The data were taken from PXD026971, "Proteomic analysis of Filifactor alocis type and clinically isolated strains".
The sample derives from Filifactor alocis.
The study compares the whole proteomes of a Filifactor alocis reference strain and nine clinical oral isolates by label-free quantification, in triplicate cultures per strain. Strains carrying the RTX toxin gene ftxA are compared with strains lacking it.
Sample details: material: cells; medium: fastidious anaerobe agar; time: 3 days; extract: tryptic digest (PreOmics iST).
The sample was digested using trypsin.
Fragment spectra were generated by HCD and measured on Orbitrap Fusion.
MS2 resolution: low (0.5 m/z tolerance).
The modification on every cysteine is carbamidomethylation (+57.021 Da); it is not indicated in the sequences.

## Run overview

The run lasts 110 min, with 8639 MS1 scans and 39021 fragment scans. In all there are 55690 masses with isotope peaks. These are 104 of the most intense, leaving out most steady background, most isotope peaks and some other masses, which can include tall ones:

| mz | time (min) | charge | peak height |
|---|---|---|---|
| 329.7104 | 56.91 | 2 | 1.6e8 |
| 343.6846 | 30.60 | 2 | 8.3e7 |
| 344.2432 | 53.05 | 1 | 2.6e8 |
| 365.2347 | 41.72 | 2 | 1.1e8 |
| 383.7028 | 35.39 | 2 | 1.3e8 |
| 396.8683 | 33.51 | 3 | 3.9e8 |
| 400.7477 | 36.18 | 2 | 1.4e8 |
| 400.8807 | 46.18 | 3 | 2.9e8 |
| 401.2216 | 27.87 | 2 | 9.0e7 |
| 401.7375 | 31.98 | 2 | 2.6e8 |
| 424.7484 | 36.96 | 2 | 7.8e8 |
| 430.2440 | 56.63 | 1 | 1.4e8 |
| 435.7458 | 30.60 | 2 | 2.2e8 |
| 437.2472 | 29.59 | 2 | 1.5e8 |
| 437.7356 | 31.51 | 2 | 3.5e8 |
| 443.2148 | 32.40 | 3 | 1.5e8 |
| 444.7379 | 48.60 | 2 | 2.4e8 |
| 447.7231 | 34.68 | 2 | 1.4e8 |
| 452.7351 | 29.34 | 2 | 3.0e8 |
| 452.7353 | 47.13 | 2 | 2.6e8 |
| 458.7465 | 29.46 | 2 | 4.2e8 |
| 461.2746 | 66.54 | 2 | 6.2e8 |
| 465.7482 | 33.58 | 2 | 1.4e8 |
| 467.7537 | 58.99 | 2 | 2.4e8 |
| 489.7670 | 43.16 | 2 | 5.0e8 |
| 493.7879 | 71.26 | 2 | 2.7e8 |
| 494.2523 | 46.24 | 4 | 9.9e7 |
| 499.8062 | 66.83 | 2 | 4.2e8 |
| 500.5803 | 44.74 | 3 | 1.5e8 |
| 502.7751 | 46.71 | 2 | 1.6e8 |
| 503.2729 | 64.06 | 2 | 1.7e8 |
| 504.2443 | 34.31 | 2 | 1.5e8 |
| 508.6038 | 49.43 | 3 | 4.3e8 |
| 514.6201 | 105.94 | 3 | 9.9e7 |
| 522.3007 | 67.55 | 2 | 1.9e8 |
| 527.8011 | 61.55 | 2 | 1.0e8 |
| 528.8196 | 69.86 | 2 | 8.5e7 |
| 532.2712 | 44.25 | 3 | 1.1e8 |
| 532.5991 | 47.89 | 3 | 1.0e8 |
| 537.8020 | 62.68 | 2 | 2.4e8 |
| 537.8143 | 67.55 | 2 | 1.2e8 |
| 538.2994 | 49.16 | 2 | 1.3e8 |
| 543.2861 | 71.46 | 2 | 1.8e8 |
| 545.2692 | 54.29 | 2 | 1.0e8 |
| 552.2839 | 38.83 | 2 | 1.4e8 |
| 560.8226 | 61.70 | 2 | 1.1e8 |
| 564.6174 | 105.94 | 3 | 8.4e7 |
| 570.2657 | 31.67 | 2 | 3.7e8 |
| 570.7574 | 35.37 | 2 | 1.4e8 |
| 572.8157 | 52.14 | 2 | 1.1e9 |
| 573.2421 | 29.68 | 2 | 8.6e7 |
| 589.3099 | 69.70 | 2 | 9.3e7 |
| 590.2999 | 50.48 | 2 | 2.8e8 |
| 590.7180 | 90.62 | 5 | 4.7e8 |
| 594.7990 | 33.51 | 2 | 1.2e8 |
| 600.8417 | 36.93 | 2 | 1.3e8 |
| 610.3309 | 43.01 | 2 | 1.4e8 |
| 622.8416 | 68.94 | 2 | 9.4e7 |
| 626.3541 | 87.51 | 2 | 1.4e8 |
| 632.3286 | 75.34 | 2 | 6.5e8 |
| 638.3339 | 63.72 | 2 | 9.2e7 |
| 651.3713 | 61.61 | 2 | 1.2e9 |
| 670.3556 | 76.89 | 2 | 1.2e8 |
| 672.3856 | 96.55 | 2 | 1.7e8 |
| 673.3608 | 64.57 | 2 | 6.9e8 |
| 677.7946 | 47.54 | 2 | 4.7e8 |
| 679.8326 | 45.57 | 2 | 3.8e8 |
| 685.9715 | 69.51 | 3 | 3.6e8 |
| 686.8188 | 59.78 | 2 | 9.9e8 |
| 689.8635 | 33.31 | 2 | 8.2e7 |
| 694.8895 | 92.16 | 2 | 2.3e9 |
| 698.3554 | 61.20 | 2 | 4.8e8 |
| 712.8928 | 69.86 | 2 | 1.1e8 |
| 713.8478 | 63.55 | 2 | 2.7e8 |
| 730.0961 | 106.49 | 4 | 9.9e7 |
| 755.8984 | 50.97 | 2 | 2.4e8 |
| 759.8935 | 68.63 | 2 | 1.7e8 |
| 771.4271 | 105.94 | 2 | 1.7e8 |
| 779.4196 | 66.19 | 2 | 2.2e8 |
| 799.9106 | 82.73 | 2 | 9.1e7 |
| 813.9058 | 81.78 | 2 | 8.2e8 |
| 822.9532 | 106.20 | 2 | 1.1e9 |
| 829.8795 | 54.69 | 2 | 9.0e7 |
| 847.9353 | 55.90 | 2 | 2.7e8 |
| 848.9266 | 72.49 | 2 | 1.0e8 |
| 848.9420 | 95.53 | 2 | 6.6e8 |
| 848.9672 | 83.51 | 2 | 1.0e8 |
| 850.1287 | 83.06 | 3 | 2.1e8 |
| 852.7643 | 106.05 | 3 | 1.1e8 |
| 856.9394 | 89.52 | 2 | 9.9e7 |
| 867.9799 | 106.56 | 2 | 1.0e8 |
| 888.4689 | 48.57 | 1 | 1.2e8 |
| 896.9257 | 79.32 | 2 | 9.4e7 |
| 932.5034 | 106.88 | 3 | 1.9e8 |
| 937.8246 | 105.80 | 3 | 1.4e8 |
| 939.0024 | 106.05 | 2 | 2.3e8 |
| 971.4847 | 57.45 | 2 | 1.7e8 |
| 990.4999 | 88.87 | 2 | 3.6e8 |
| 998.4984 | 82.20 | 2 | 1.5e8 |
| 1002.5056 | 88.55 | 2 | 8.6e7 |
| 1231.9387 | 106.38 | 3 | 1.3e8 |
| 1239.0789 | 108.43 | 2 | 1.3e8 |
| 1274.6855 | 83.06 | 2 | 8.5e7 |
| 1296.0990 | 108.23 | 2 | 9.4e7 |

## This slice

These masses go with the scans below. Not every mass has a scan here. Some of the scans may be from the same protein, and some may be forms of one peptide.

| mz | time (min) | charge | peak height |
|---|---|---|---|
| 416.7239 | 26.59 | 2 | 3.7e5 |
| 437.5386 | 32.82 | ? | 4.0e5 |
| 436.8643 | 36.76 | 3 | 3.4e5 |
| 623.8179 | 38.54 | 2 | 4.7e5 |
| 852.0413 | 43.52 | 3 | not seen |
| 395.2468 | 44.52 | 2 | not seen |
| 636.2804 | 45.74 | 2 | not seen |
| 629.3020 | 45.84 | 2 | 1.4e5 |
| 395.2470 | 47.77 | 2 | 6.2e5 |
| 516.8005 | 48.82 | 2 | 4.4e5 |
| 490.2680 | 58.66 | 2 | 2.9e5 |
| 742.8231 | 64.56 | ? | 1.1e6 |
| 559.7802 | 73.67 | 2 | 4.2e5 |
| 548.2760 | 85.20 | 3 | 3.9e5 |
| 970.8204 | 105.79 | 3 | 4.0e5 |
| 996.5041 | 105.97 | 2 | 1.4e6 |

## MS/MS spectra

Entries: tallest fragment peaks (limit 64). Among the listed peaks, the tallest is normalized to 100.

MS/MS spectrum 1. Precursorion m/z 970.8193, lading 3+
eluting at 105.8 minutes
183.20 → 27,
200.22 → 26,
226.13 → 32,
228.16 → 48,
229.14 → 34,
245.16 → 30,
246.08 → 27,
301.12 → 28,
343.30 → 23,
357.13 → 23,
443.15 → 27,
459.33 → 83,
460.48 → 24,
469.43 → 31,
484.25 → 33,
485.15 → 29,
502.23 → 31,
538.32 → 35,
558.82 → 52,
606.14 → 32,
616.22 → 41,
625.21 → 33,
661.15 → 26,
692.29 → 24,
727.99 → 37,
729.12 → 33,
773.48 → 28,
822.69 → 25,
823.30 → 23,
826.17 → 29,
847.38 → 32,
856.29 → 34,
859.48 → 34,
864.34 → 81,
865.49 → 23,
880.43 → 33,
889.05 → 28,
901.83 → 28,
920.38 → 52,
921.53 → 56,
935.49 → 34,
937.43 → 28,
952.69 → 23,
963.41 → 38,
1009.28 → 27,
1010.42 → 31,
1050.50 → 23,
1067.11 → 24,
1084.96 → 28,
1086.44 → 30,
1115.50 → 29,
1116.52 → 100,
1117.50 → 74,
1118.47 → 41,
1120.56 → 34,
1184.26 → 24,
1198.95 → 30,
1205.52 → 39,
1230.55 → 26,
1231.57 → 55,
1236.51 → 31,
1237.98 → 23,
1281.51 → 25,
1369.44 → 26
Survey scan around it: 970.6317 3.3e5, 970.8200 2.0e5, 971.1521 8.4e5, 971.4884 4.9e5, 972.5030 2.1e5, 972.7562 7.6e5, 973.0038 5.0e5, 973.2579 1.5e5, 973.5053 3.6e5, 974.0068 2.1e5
Fragment ions: b3+ 301.12 | y4-H2O+ or b5-NH3+ 484.25 | y4+ 502.23 | y10++ 558.82 | y7+ 773.48 | y16++ 880.43 | b16-H2O++ 889.05 | y8+ 920.38 | b17-H2O++ 937.43 | y10+ 1116.52 | y10+ isotope 1117.50 | y21++ or b22++ 1205.52 | y11+ or b11-H2O+ 1230.55
Rank 1: GNEISM[Oxidation]IFQDPMTSLNPVFTIGNQIK 0.55 or GNEISMIFQDPM[Oxidation]TSLNPVFTIGNQIK 0.25
These differ only in where the modification sits.
Protein: ABC transporter, ATP-binding protein (HMPREF0389_00806, D6GQ31), if the peptide is right

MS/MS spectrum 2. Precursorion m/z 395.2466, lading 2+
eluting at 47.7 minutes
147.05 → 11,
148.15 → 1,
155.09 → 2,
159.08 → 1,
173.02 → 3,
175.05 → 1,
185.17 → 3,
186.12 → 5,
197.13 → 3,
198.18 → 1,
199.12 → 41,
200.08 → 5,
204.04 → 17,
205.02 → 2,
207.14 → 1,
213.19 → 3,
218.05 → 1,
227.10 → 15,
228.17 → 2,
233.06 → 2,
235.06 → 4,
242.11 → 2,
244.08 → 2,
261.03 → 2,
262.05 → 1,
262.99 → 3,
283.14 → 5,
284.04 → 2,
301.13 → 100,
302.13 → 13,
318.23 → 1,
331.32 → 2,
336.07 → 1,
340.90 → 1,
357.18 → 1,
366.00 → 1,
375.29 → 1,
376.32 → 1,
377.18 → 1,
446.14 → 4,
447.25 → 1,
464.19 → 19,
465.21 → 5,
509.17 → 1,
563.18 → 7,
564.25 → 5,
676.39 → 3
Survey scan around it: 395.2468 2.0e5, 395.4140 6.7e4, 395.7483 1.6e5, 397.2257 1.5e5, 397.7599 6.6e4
Fragment ions: y1+ 147.05 | y2-H2O+ 186.12 | a2+ 199.12 | y2+ 204.04 | b2+ 227.10 | y3-H2O+ 283.14 | y3+ 301.13 | y4-H2O+ 446.14 | y4-H2O+ isotope 447.25 | y4+ 464.19 | y4+ isotope 465.21 | y5+ 563.18 | y6+ 676.39
Rank 1: LLVYPGK 0.99
Protein: ABC transporter, ATP-binding protein (HMPREF0389_00806, D6GQ31)

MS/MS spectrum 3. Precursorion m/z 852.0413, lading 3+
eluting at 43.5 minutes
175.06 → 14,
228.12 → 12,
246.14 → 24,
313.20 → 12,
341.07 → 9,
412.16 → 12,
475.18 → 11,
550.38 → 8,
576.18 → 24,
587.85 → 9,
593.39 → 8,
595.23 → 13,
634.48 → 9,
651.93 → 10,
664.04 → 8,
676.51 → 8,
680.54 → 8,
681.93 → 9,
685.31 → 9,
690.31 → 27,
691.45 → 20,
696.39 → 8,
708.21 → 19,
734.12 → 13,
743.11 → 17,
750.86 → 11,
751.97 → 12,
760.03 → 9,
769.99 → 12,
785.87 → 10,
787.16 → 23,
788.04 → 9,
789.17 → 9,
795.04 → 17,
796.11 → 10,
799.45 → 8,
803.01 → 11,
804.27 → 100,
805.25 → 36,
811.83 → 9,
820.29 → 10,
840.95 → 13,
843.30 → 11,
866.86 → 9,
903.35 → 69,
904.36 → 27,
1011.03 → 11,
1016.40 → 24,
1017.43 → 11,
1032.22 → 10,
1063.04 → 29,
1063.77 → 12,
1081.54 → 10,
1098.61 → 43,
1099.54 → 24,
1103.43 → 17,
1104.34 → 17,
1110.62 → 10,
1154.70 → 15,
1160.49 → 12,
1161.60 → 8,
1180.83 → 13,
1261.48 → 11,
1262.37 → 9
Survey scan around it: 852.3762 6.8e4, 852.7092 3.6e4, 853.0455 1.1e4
Fragment ions: none made
Rank 1: no confident match

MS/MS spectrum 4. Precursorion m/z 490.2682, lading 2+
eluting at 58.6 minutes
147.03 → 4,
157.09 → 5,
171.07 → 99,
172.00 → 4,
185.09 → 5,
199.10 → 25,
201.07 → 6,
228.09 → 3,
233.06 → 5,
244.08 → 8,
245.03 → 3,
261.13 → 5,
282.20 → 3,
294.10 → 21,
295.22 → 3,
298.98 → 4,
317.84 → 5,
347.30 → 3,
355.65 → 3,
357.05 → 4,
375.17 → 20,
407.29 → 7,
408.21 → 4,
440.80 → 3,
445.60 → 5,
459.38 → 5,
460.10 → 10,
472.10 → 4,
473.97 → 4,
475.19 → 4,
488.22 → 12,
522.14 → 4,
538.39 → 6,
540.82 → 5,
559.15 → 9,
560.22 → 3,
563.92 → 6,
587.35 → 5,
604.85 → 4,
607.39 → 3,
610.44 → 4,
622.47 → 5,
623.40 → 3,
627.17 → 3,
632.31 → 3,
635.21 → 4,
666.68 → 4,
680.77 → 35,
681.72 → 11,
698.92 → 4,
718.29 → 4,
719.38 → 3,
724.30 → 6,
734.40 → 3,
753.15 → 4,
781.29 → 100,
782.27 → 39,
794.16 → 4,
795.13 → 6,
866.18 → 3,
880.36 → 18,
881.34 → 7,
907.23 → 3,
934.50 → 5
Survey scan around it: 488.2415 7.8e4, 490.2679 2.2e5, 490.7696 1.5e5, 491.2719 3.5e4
Fragment ions: y1+ 147.03 | a2+ 171.07 | b2+ 199.10 | a3+ 228.09 | y2+ 294.10 | y3+ 407.29 | y6+ 724.30 | y7+ 781.29 | y7+ isotope 782.27 | y8+ 880.36 | y8+ isotope 881.34
Rank 1: VVGGEMIFK 0.95
Protein: ABC transporter, ATP-binding protein (HMPREF0389_00806, D6GQ31)

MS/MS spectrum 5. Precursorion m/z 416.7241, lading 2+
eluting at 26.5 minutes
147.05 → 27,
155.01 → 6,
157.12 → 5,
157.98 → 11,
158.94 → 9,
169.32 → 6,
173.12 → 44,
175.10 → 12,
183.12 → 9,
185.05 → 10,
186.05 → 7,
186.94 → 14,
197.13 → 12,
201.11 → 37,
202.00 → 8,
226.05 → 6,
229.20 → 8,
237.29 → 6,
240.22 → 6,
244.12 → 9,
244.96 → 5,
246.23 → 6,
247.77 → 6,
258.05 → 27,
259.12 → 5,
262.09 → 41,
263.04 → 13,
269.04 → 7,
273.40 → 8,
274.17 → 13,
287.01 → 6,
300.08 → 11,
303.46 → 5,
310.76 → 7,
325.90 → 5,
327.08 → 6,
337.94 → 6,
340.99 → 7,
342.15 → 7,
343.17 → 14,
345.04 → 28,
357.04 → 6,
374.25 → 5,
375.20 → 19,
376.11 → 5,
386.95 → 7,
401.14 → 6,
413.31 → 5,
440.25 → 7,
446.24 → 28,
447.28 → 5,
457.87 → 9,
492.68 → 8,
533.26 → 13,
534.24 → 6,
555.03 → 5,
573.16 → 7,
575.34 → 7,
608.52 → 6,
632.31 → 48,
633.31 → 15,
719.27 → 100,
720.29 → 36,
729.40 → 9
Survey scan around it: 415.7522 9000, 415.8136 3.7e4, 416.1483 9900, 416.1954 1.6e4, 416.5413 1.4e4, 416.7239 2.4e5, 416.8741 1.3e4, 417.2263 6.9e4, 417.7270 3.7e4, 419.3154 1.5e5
Fragment ions: y1+ 147.05 | a2+ 173.12 | b2-H2O+ 183.12 | b2+ 201.11 | y2-H2O+ 244.12 | b3+ 258.05 | y2+ 262.09 | y3+ 375.20 | y3+ isotope 376.11 | b5-H2O+ 440.25 | y4+ 446.24 | y4+ isotope 447.28 | y5+ 575.34 | y6+ 632.31 | y6+ isotope 633.31 | y7+ 719.27 | y7+ isotope 720.29
Rank 1: LSGEALDK 0.99
Protein: ABC transporter, ATP-binding protein (HMPREF0389_00806, D6GQ31)

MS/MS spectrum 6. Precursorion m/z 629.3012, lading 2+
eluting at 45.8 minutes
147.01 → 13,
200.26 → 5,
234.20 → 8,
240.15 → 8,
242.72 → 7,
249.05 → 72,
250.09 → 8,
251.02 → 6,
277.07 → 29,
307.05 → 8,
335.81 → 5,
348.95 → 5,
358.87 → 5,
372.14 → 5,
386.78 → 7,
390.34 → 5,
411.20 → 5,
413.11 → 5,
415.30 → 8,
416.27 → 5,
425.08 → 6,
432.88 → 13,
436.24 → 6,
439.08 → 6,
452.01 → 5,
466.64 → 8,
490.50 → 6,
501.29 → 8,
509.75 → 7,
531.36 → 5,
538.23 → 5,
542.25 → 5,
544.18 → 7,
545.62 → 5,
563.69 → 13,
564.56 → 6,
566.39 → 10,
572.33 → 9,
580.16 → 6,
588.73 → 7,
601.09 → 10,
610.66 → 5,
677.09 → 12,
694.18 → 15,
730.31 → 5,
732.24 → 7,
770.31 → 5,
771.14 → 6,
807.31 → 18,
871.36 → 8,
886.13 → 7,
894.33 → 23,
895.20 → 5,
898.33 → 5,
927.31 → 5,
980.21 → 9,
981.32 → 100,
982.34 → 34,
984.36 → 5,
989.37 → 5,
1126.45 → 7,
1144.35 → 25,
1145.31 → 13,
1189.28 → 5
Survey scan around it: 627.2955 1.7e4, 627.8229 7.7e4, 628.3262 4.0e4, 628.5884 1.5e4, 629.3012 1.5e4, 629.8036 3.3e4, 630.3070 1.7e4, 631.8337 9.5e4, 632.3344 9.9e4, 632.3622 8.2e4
Fragment ions: y1+ 147.01 | a2+ 249.05 | b2+ 277.07 | y2+ 307.05 | y9-H2O++ 563.69 | y5+ 694.18 | y6+ 807.31 | y7+ 894.33 | y7+ isotope 895.20 | y8+ 981.32 | y8+ isotope 982.34 | y9-H2O+ 1126.45 | y9+ 1144.35 | y9+ isotope 1145.31
Rank 1: IYSSIQQMCK 0.98
Protein: Flavodoxin (HMPREF0389_00973, D6GQJ8)

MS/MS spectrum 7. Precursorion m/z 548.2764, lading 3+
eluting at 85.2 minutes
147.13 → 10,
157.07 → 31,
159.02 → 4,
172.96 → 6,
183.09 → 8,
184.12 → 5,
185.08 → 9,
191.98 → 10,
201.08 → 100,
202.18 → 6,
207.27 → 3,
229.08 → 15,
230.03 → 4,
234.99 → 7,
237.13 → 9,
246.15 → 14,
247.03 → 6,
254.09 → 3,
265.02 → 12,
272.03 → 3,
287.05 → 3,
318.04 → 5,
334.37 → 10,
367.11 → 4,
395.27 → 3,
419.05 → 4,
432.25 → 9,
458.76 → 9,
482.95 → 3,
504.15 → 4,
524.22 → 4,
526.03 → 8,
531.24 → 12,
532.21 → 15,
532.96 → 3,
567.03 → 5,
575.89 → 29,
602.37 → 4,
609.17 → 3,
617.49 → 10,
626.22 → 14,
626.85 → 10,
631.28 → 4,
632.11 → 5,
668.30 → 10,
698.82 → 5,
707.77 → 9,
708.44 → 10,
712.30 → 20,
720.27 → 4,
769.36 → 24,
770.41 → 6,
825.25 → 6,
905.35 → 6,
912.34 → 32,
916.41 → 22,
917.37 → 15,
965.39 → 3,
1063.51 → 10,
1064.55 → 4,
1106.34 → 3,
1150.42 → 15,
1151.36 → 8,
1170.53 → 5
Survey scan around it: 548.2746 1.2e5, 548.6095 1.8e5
Fragment ions: y1+ 147.13 | a2+ 201.08 | b2+ 229.08 | y2+ 246.15 | y4+ 432.25 | y8++ 458.76 | y5+ 531.24 | y9++ 532.21 | y10++ 575.89 | y11-H2O++ 617.49 | y6+ 668.30 | y12-H2O++ 698.82 | y12++ 707.77 | y7+ 769.36 | y7+ isotope 770.41 | y8+ 916.41 | y8+ isotope 917.37 | y9+ 1063.51 | y9+ isotope 1064.55 | y10+ 1150.42 | y10+ isotope 1151.36
Rank 1: DLYTSFFTHVGEVK 0.99
Protein: ABC transporter, ATP-binding protein (HMPREF0389_00806, D6GQ31)

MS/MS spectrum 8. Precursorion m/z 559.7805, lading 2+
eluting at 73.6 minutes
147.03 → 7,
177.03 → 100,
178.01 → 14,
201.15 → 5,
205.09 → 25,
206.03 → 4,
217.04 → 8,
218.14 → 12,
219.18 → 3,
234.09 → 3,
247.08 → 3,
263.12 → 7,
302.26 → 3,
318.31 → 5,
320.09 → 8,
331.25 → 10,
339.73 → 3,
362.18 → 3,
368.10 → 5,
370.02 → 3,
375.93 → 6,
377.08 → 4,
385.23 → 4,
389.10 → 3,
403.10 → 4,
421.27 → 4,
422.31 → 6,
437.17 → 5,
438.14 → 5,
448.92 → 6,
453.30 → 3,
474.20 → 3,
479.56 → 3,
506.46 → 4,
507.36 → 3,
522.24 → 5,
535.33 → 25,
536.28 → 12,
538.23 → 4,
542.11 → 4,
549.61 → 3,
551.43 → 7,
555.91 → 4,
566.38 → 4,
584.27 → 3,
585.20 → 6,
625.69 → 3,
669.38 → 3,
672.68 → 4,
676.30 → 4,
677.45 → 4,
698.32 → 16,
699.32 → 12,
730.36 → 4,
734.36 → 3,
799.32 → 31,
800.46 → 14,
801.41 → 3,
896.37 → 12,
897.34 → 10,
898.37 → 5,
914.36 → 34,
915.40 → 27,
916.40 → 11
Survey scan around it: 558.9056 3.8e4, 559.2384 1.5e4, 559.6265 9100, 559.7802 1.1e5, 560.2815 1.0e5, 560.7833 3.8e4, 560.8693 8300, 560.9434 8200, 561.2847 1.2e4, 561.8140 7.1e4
Fragment ions: y1+ 147.03 | a2+ 177.03 | y2-NH3+ 201.15 | b2+ 205.09 | y2+ 218.14 | b3+ 320.09 | y3+ 331.25 | b4-H2O+ 403.10 | b4+ 421.27 | y5+ 535.33 | b5+ 584.27 | y6+ 698.32 | y7+ 799.32 | y7+ isotope 800.46 | y8-H2O+ 896.37 | y8+ 914.36
Rank 1: GFDTYGFLAK 0.99
Protein: Flavodoxin (HMPREF0389_00973, D6GQJ8)

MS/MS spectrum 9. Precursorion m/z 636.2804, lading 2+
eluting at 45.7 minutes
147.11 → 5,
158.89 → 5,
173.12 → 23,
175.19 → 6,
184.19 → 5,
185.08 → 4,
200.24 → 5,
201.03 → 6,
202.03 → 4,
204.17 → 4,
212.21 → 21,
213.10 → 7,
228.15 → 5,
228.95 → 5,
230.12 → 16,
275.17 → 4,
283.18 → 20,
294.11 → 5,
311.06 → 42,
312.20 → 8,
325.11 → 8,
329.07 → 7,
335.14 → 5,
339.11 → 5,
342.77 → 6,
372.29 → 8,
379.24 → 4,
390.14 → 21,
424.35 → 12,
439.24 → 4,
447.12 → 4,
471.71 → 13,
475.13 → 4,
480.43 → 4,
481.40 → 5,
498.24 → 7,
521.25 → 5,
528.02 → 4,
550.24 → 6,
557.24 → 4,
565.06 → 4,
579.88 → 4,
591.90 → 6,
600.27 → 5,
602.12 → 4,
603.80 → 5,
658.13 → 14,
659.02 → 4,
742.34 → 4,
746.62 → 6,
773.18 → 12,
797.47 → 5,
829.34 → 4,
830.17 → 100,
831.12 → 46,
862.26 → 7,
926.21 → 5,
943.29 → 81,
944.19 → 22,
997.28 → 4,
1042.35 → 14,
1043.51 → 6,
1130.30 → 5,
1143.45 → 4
Fragment ions: b3+ 230.12 | b4-H2O+ 311.06 | b4+ 329.07 | y2+ 335.14 | y3+ 498.24 | y4+ 658.13 | y4+ isotope 659.02 | y5+ 773.18 | y6+ 830.17 | y6+ isotope 831.12 | y7-NH3+ 926.21 | y7+ 943.29 | y7+ isotope 944.19 | y8+ 1042.35 | y8+ isotope 1043.51 | y9+ 1143.45
Rank 1: GATVLGDCYCR 0.99
Protein: Flavodoxin (HMPREF0389_00973, D6GQJ8)

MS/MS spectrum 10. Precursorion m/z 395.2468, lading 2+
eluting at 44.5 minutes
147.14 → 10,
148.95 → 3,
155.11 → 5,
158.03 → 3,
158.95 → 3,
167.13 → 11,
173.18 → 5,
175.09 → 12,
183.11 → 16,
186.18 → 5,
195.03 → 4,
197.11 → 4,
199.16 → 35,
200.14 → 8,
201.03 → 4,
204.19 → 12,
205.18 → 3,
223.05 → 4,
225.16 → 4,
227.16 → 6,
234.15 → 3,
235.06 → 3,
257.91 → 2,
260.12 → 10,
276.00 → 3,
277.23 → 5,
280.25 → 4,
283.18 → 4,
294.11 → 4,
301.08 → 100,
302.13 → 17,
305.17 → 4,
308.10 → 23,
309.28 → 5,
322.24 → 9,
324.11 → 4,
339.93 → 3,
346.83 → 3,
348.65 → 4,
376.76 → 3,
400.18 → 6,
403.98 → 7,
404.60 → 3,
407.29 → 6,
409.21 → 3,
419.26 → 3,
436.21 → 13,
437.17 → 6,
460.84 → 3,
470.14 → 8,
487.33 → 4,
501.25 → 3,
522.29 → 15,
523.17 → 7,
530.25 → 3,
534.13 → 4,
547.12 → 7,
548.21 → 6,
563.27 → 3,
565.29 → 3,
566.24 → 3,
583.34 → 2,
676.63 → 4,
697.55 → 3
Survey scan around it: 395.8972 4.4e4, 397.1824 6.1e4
Same precursor as scan 2, but 3 min earlier. Shared peaks include scan 2's b2+, y1+, y2+, y3+ and y5+.
Fragment ions: y1+ 147.14 | a2+ 199.16 | y2+ 204.19 | b2+ 227.16 | y3+ 301.08 | b3-H2O+ 308.10 | y5+ 563.27
Rank 1: LLVYPGK 0.90
Protein: ABC transporter, ATP-binding protein (HMPREF0389_00806, D6GQ31)

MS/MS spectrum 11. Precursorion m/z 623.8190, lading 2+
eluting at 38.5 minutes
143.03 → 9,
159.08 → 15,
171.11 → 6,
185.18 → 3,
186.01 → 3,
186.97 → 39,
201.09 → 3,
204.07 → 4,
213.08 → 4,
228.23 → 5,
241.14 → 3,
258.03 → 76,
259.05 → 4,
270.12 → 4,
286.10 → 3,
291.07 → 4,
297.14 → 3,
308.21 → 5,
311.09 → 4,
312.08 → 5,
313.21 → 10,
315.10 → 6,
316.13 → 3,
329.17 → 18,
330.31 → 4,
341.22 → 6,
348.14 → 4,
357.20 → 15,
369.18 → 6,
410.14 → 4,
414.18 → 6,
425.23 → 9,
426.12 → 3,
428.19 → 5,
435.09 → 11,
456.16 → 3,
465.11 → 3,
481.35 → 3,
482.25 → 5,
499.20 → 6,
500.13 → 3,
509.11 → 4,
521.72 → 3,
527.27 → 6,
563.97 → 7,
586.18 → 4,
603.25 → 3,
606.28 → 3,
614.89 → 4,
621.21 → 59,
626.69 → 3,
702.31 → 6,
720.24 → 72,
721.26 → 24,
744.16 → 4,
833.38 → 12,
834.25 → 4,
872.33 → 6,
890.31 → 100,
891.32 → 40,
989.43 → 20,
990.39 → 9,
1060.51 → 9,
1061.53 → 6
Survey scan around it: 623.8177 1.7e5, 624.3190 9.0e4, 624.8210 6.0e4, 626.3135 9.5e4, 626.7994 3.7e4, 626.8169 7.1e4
Fragment ions: a2+ 159.08 | b2+ 186.97 | y2+ 204.07 | b3+ 258.03 | y3+ 291.07 | y7++ 311.09 | a4+ 329.17 | y4+ 348.14 | b4+ 357.20 | b5+ 414.18 | y5+ 435.09 | a6+ 499.20 | b6-H2O+ 509.11 | b6+ 527.27 | y7-H2O+ 603.25 | y7+ 621.21 | y8-H2O+ 702.31 | y8+ 720.24 | y8+ isotope 721.26 | y9+ 833.38 | y9+ isotope 834.25 | y10-H2O+ 872.33 | y10+ 890.31 | y10+ isotope 891.32 | y11+ 989.43 | y11+ isotope 990.39 | y12+ 1060.51 | y12+ isotope 1061.53
Rank 1: GEAVGIVGESGSGK 0.99
Protein: ABC transporter, ATP-binding protein (HMPREF0389_00806, D6GQ31)

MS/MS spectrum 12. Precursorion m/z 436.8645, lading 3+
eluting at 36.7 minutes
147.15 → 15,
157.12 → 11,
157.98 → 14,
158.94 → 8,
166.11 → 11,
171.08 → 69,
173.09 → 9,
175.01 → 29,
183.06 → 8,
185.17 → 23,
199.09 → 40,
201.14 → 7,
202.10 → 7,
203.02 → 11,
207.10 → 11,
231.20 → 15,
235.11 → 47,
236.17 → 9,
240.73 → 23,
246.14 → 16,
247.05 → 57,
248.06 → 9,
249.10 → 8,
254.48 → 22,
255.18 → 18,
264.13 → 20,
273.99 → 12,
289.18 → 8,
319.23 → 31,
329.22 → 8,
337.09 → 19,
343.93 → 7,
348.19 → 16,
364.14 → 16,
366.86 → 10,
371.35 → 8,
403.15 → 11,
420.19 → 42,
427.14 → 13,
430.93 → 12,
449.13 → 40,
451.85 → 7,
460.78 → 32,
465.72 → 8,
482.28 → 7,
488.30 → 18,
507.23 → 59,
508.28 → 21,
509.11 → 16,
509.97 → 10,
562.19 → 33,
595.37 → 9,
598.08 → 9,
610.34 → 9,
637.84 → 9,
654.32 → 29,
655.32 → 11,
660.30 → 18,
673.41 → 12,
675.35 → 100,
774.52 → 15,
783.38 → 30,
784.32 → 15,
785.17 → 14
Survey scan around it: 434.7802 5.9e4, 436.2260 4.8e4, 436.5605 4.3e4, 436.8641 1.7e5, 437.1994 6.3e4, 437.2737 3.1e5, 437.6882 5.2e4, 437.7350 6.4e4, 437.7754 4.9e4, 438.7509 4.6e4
Fragment ions: y1-H2O+ 157.12 | y1+ 175.01 | y2-NH3+ 289.18 | y4-NH3+ 403.15 | y4+ 420.19 | precursor-H2O+++ 430.93 | y8-H2O++ 451.85 | y8++ 460.78 | y5+ 507.23 | y5+ isotope 508.28 | y6+ 654.32 | y7+ 783.38 | y7+ isotope 784.32
Rank 1: QYPHEFSGGMR 0.99
Protein: ABC transporter, ATP-binding protein (HMPREF0389_00806, D6GQ31)

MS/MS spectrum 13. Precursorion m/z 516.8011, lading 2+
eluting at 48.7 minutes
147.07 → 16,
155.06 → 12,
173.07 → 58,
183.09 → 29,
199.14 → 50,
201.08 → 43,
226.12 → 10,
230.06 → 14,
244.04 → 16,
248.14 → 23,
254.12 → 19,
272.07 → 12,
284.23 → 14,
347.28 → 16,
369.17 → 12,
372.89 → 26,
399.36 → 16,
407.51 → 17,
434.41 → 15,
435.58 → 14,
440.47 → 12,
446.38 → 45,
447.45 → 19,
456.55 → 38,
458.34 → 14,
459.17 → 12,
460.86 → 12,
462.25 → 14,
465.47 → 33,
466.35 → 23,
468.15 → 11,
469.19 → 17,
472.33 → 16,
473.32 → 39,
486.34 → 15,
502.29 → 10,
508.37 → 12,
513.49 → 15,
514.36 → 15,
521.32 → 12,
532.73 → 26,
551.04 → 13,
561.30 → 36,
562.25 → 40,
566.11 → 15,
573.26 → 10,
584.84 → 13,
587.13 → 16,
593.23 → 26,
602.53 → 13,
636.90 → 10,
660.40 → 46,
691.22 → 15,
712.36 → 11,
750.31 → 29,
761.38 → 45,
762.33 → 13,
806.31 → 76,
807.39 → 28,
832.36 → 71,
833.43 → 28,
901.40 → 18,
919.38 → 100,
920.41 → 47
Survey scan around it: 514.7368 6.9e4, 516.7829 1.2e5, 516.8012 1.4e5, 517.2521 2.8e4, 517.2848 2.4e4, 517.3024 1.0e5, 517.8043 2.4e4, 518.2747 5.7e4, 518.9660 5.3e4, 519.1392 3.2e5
Fragment ions: y1+ 147.07 | a2+ 173.07 | b2-H2O+ 183.09 | b2+ 201.08 | y2-H2O+ 230.06 | a3+ 244.04 | y2+ 248.14 | b3-H2O+ 254.12 | b3+ 272.07 | y3+ 347.28 | y4+ 462.25 | b5+ 472.33 | y5+ 561.30 | y6+ 660.40 | y7+ 761.38 | y7+ isotope 762.33 | y8+ 832.36 | y8+ isotope 833.43 | y9+ 919.38 | y9+ isotope 920.41
Rank 1: ISATVVDVTK 0.99
Protein: Flavodoxin (HMPREF0389_00973, D6GQJ8)

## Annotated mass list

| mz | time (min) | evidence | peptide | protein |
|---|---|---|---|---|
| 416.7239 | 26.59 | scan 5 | LSGEALDK | ABC transporter, ATP-binding protein (D6GQ31) |
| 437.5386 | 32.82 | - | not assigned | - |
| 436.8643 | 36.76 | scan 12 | QYPHEFSGGMR | ABC transporter, ATP-binding protein (D6GQ31) |
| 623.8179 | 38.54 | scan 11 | GEAVGIVGESGSGK | ABC transporter, ATP-binding protein (D6GQ31) |
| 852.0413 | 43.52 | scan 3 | not assigned | - |
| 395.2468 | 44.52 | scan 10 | LLVYPGK | ABC transporter, ATP-binding protein (D6GQ31) |
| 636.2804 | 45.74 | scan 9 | GATVLGDCYCR | Flavodoxin (D6GQJ8) |
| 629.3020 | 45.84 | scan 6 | IYSSIQQMCK | Flavodoxin (D6GQJ8) |
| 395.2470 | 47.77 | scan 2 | LLVYPGK | ABC transporter, ATP-binding protein (D6GQ31) |
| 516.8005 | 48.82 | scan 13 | ISATVVDVTK | Flavodoxin (D6GQJ8) |
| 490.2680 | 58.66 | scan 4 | VVGGEMIFK | ABC transporter, ATP-binding protein (D6GQ31) |
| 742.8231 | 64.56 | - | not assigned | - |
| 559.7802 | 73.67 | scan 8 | GFDTYGFLAK | Flavodoxin (D6GQJ8) |
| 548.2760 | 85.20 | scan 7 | DLYTSFFTHVGEVK | ABC transporter, ATP-binding protein (D6GQ31) |
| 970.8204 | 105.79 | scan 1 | GNEISM[Oxidation]IFQDPMTSLNPVFTIGNQIK (uncertain) | ABC transporter, ATP-binding protein (D6GQ31), if the peptide is right |
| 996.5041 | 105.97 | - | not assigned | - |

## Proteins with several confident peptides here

- Scans 2, 4, 5, 7, 10, 11 and 12: 6 peptides of ABC transporter, ATP-binding protein (HMPREF0389_00806, D6GQ31). These scans cover residues 10-23, 35-48, 58-73, 124-131 and 151-161 of its 339 residues. Scan 1 may belong here too.
- Scans 6, 8, 9 and 13: 4 peptides of Flavodoxin (HMPREF0389_00973, D6GQJ8). These scans cover residues 27-36, 102-122 and 139-148 of its 150 residues.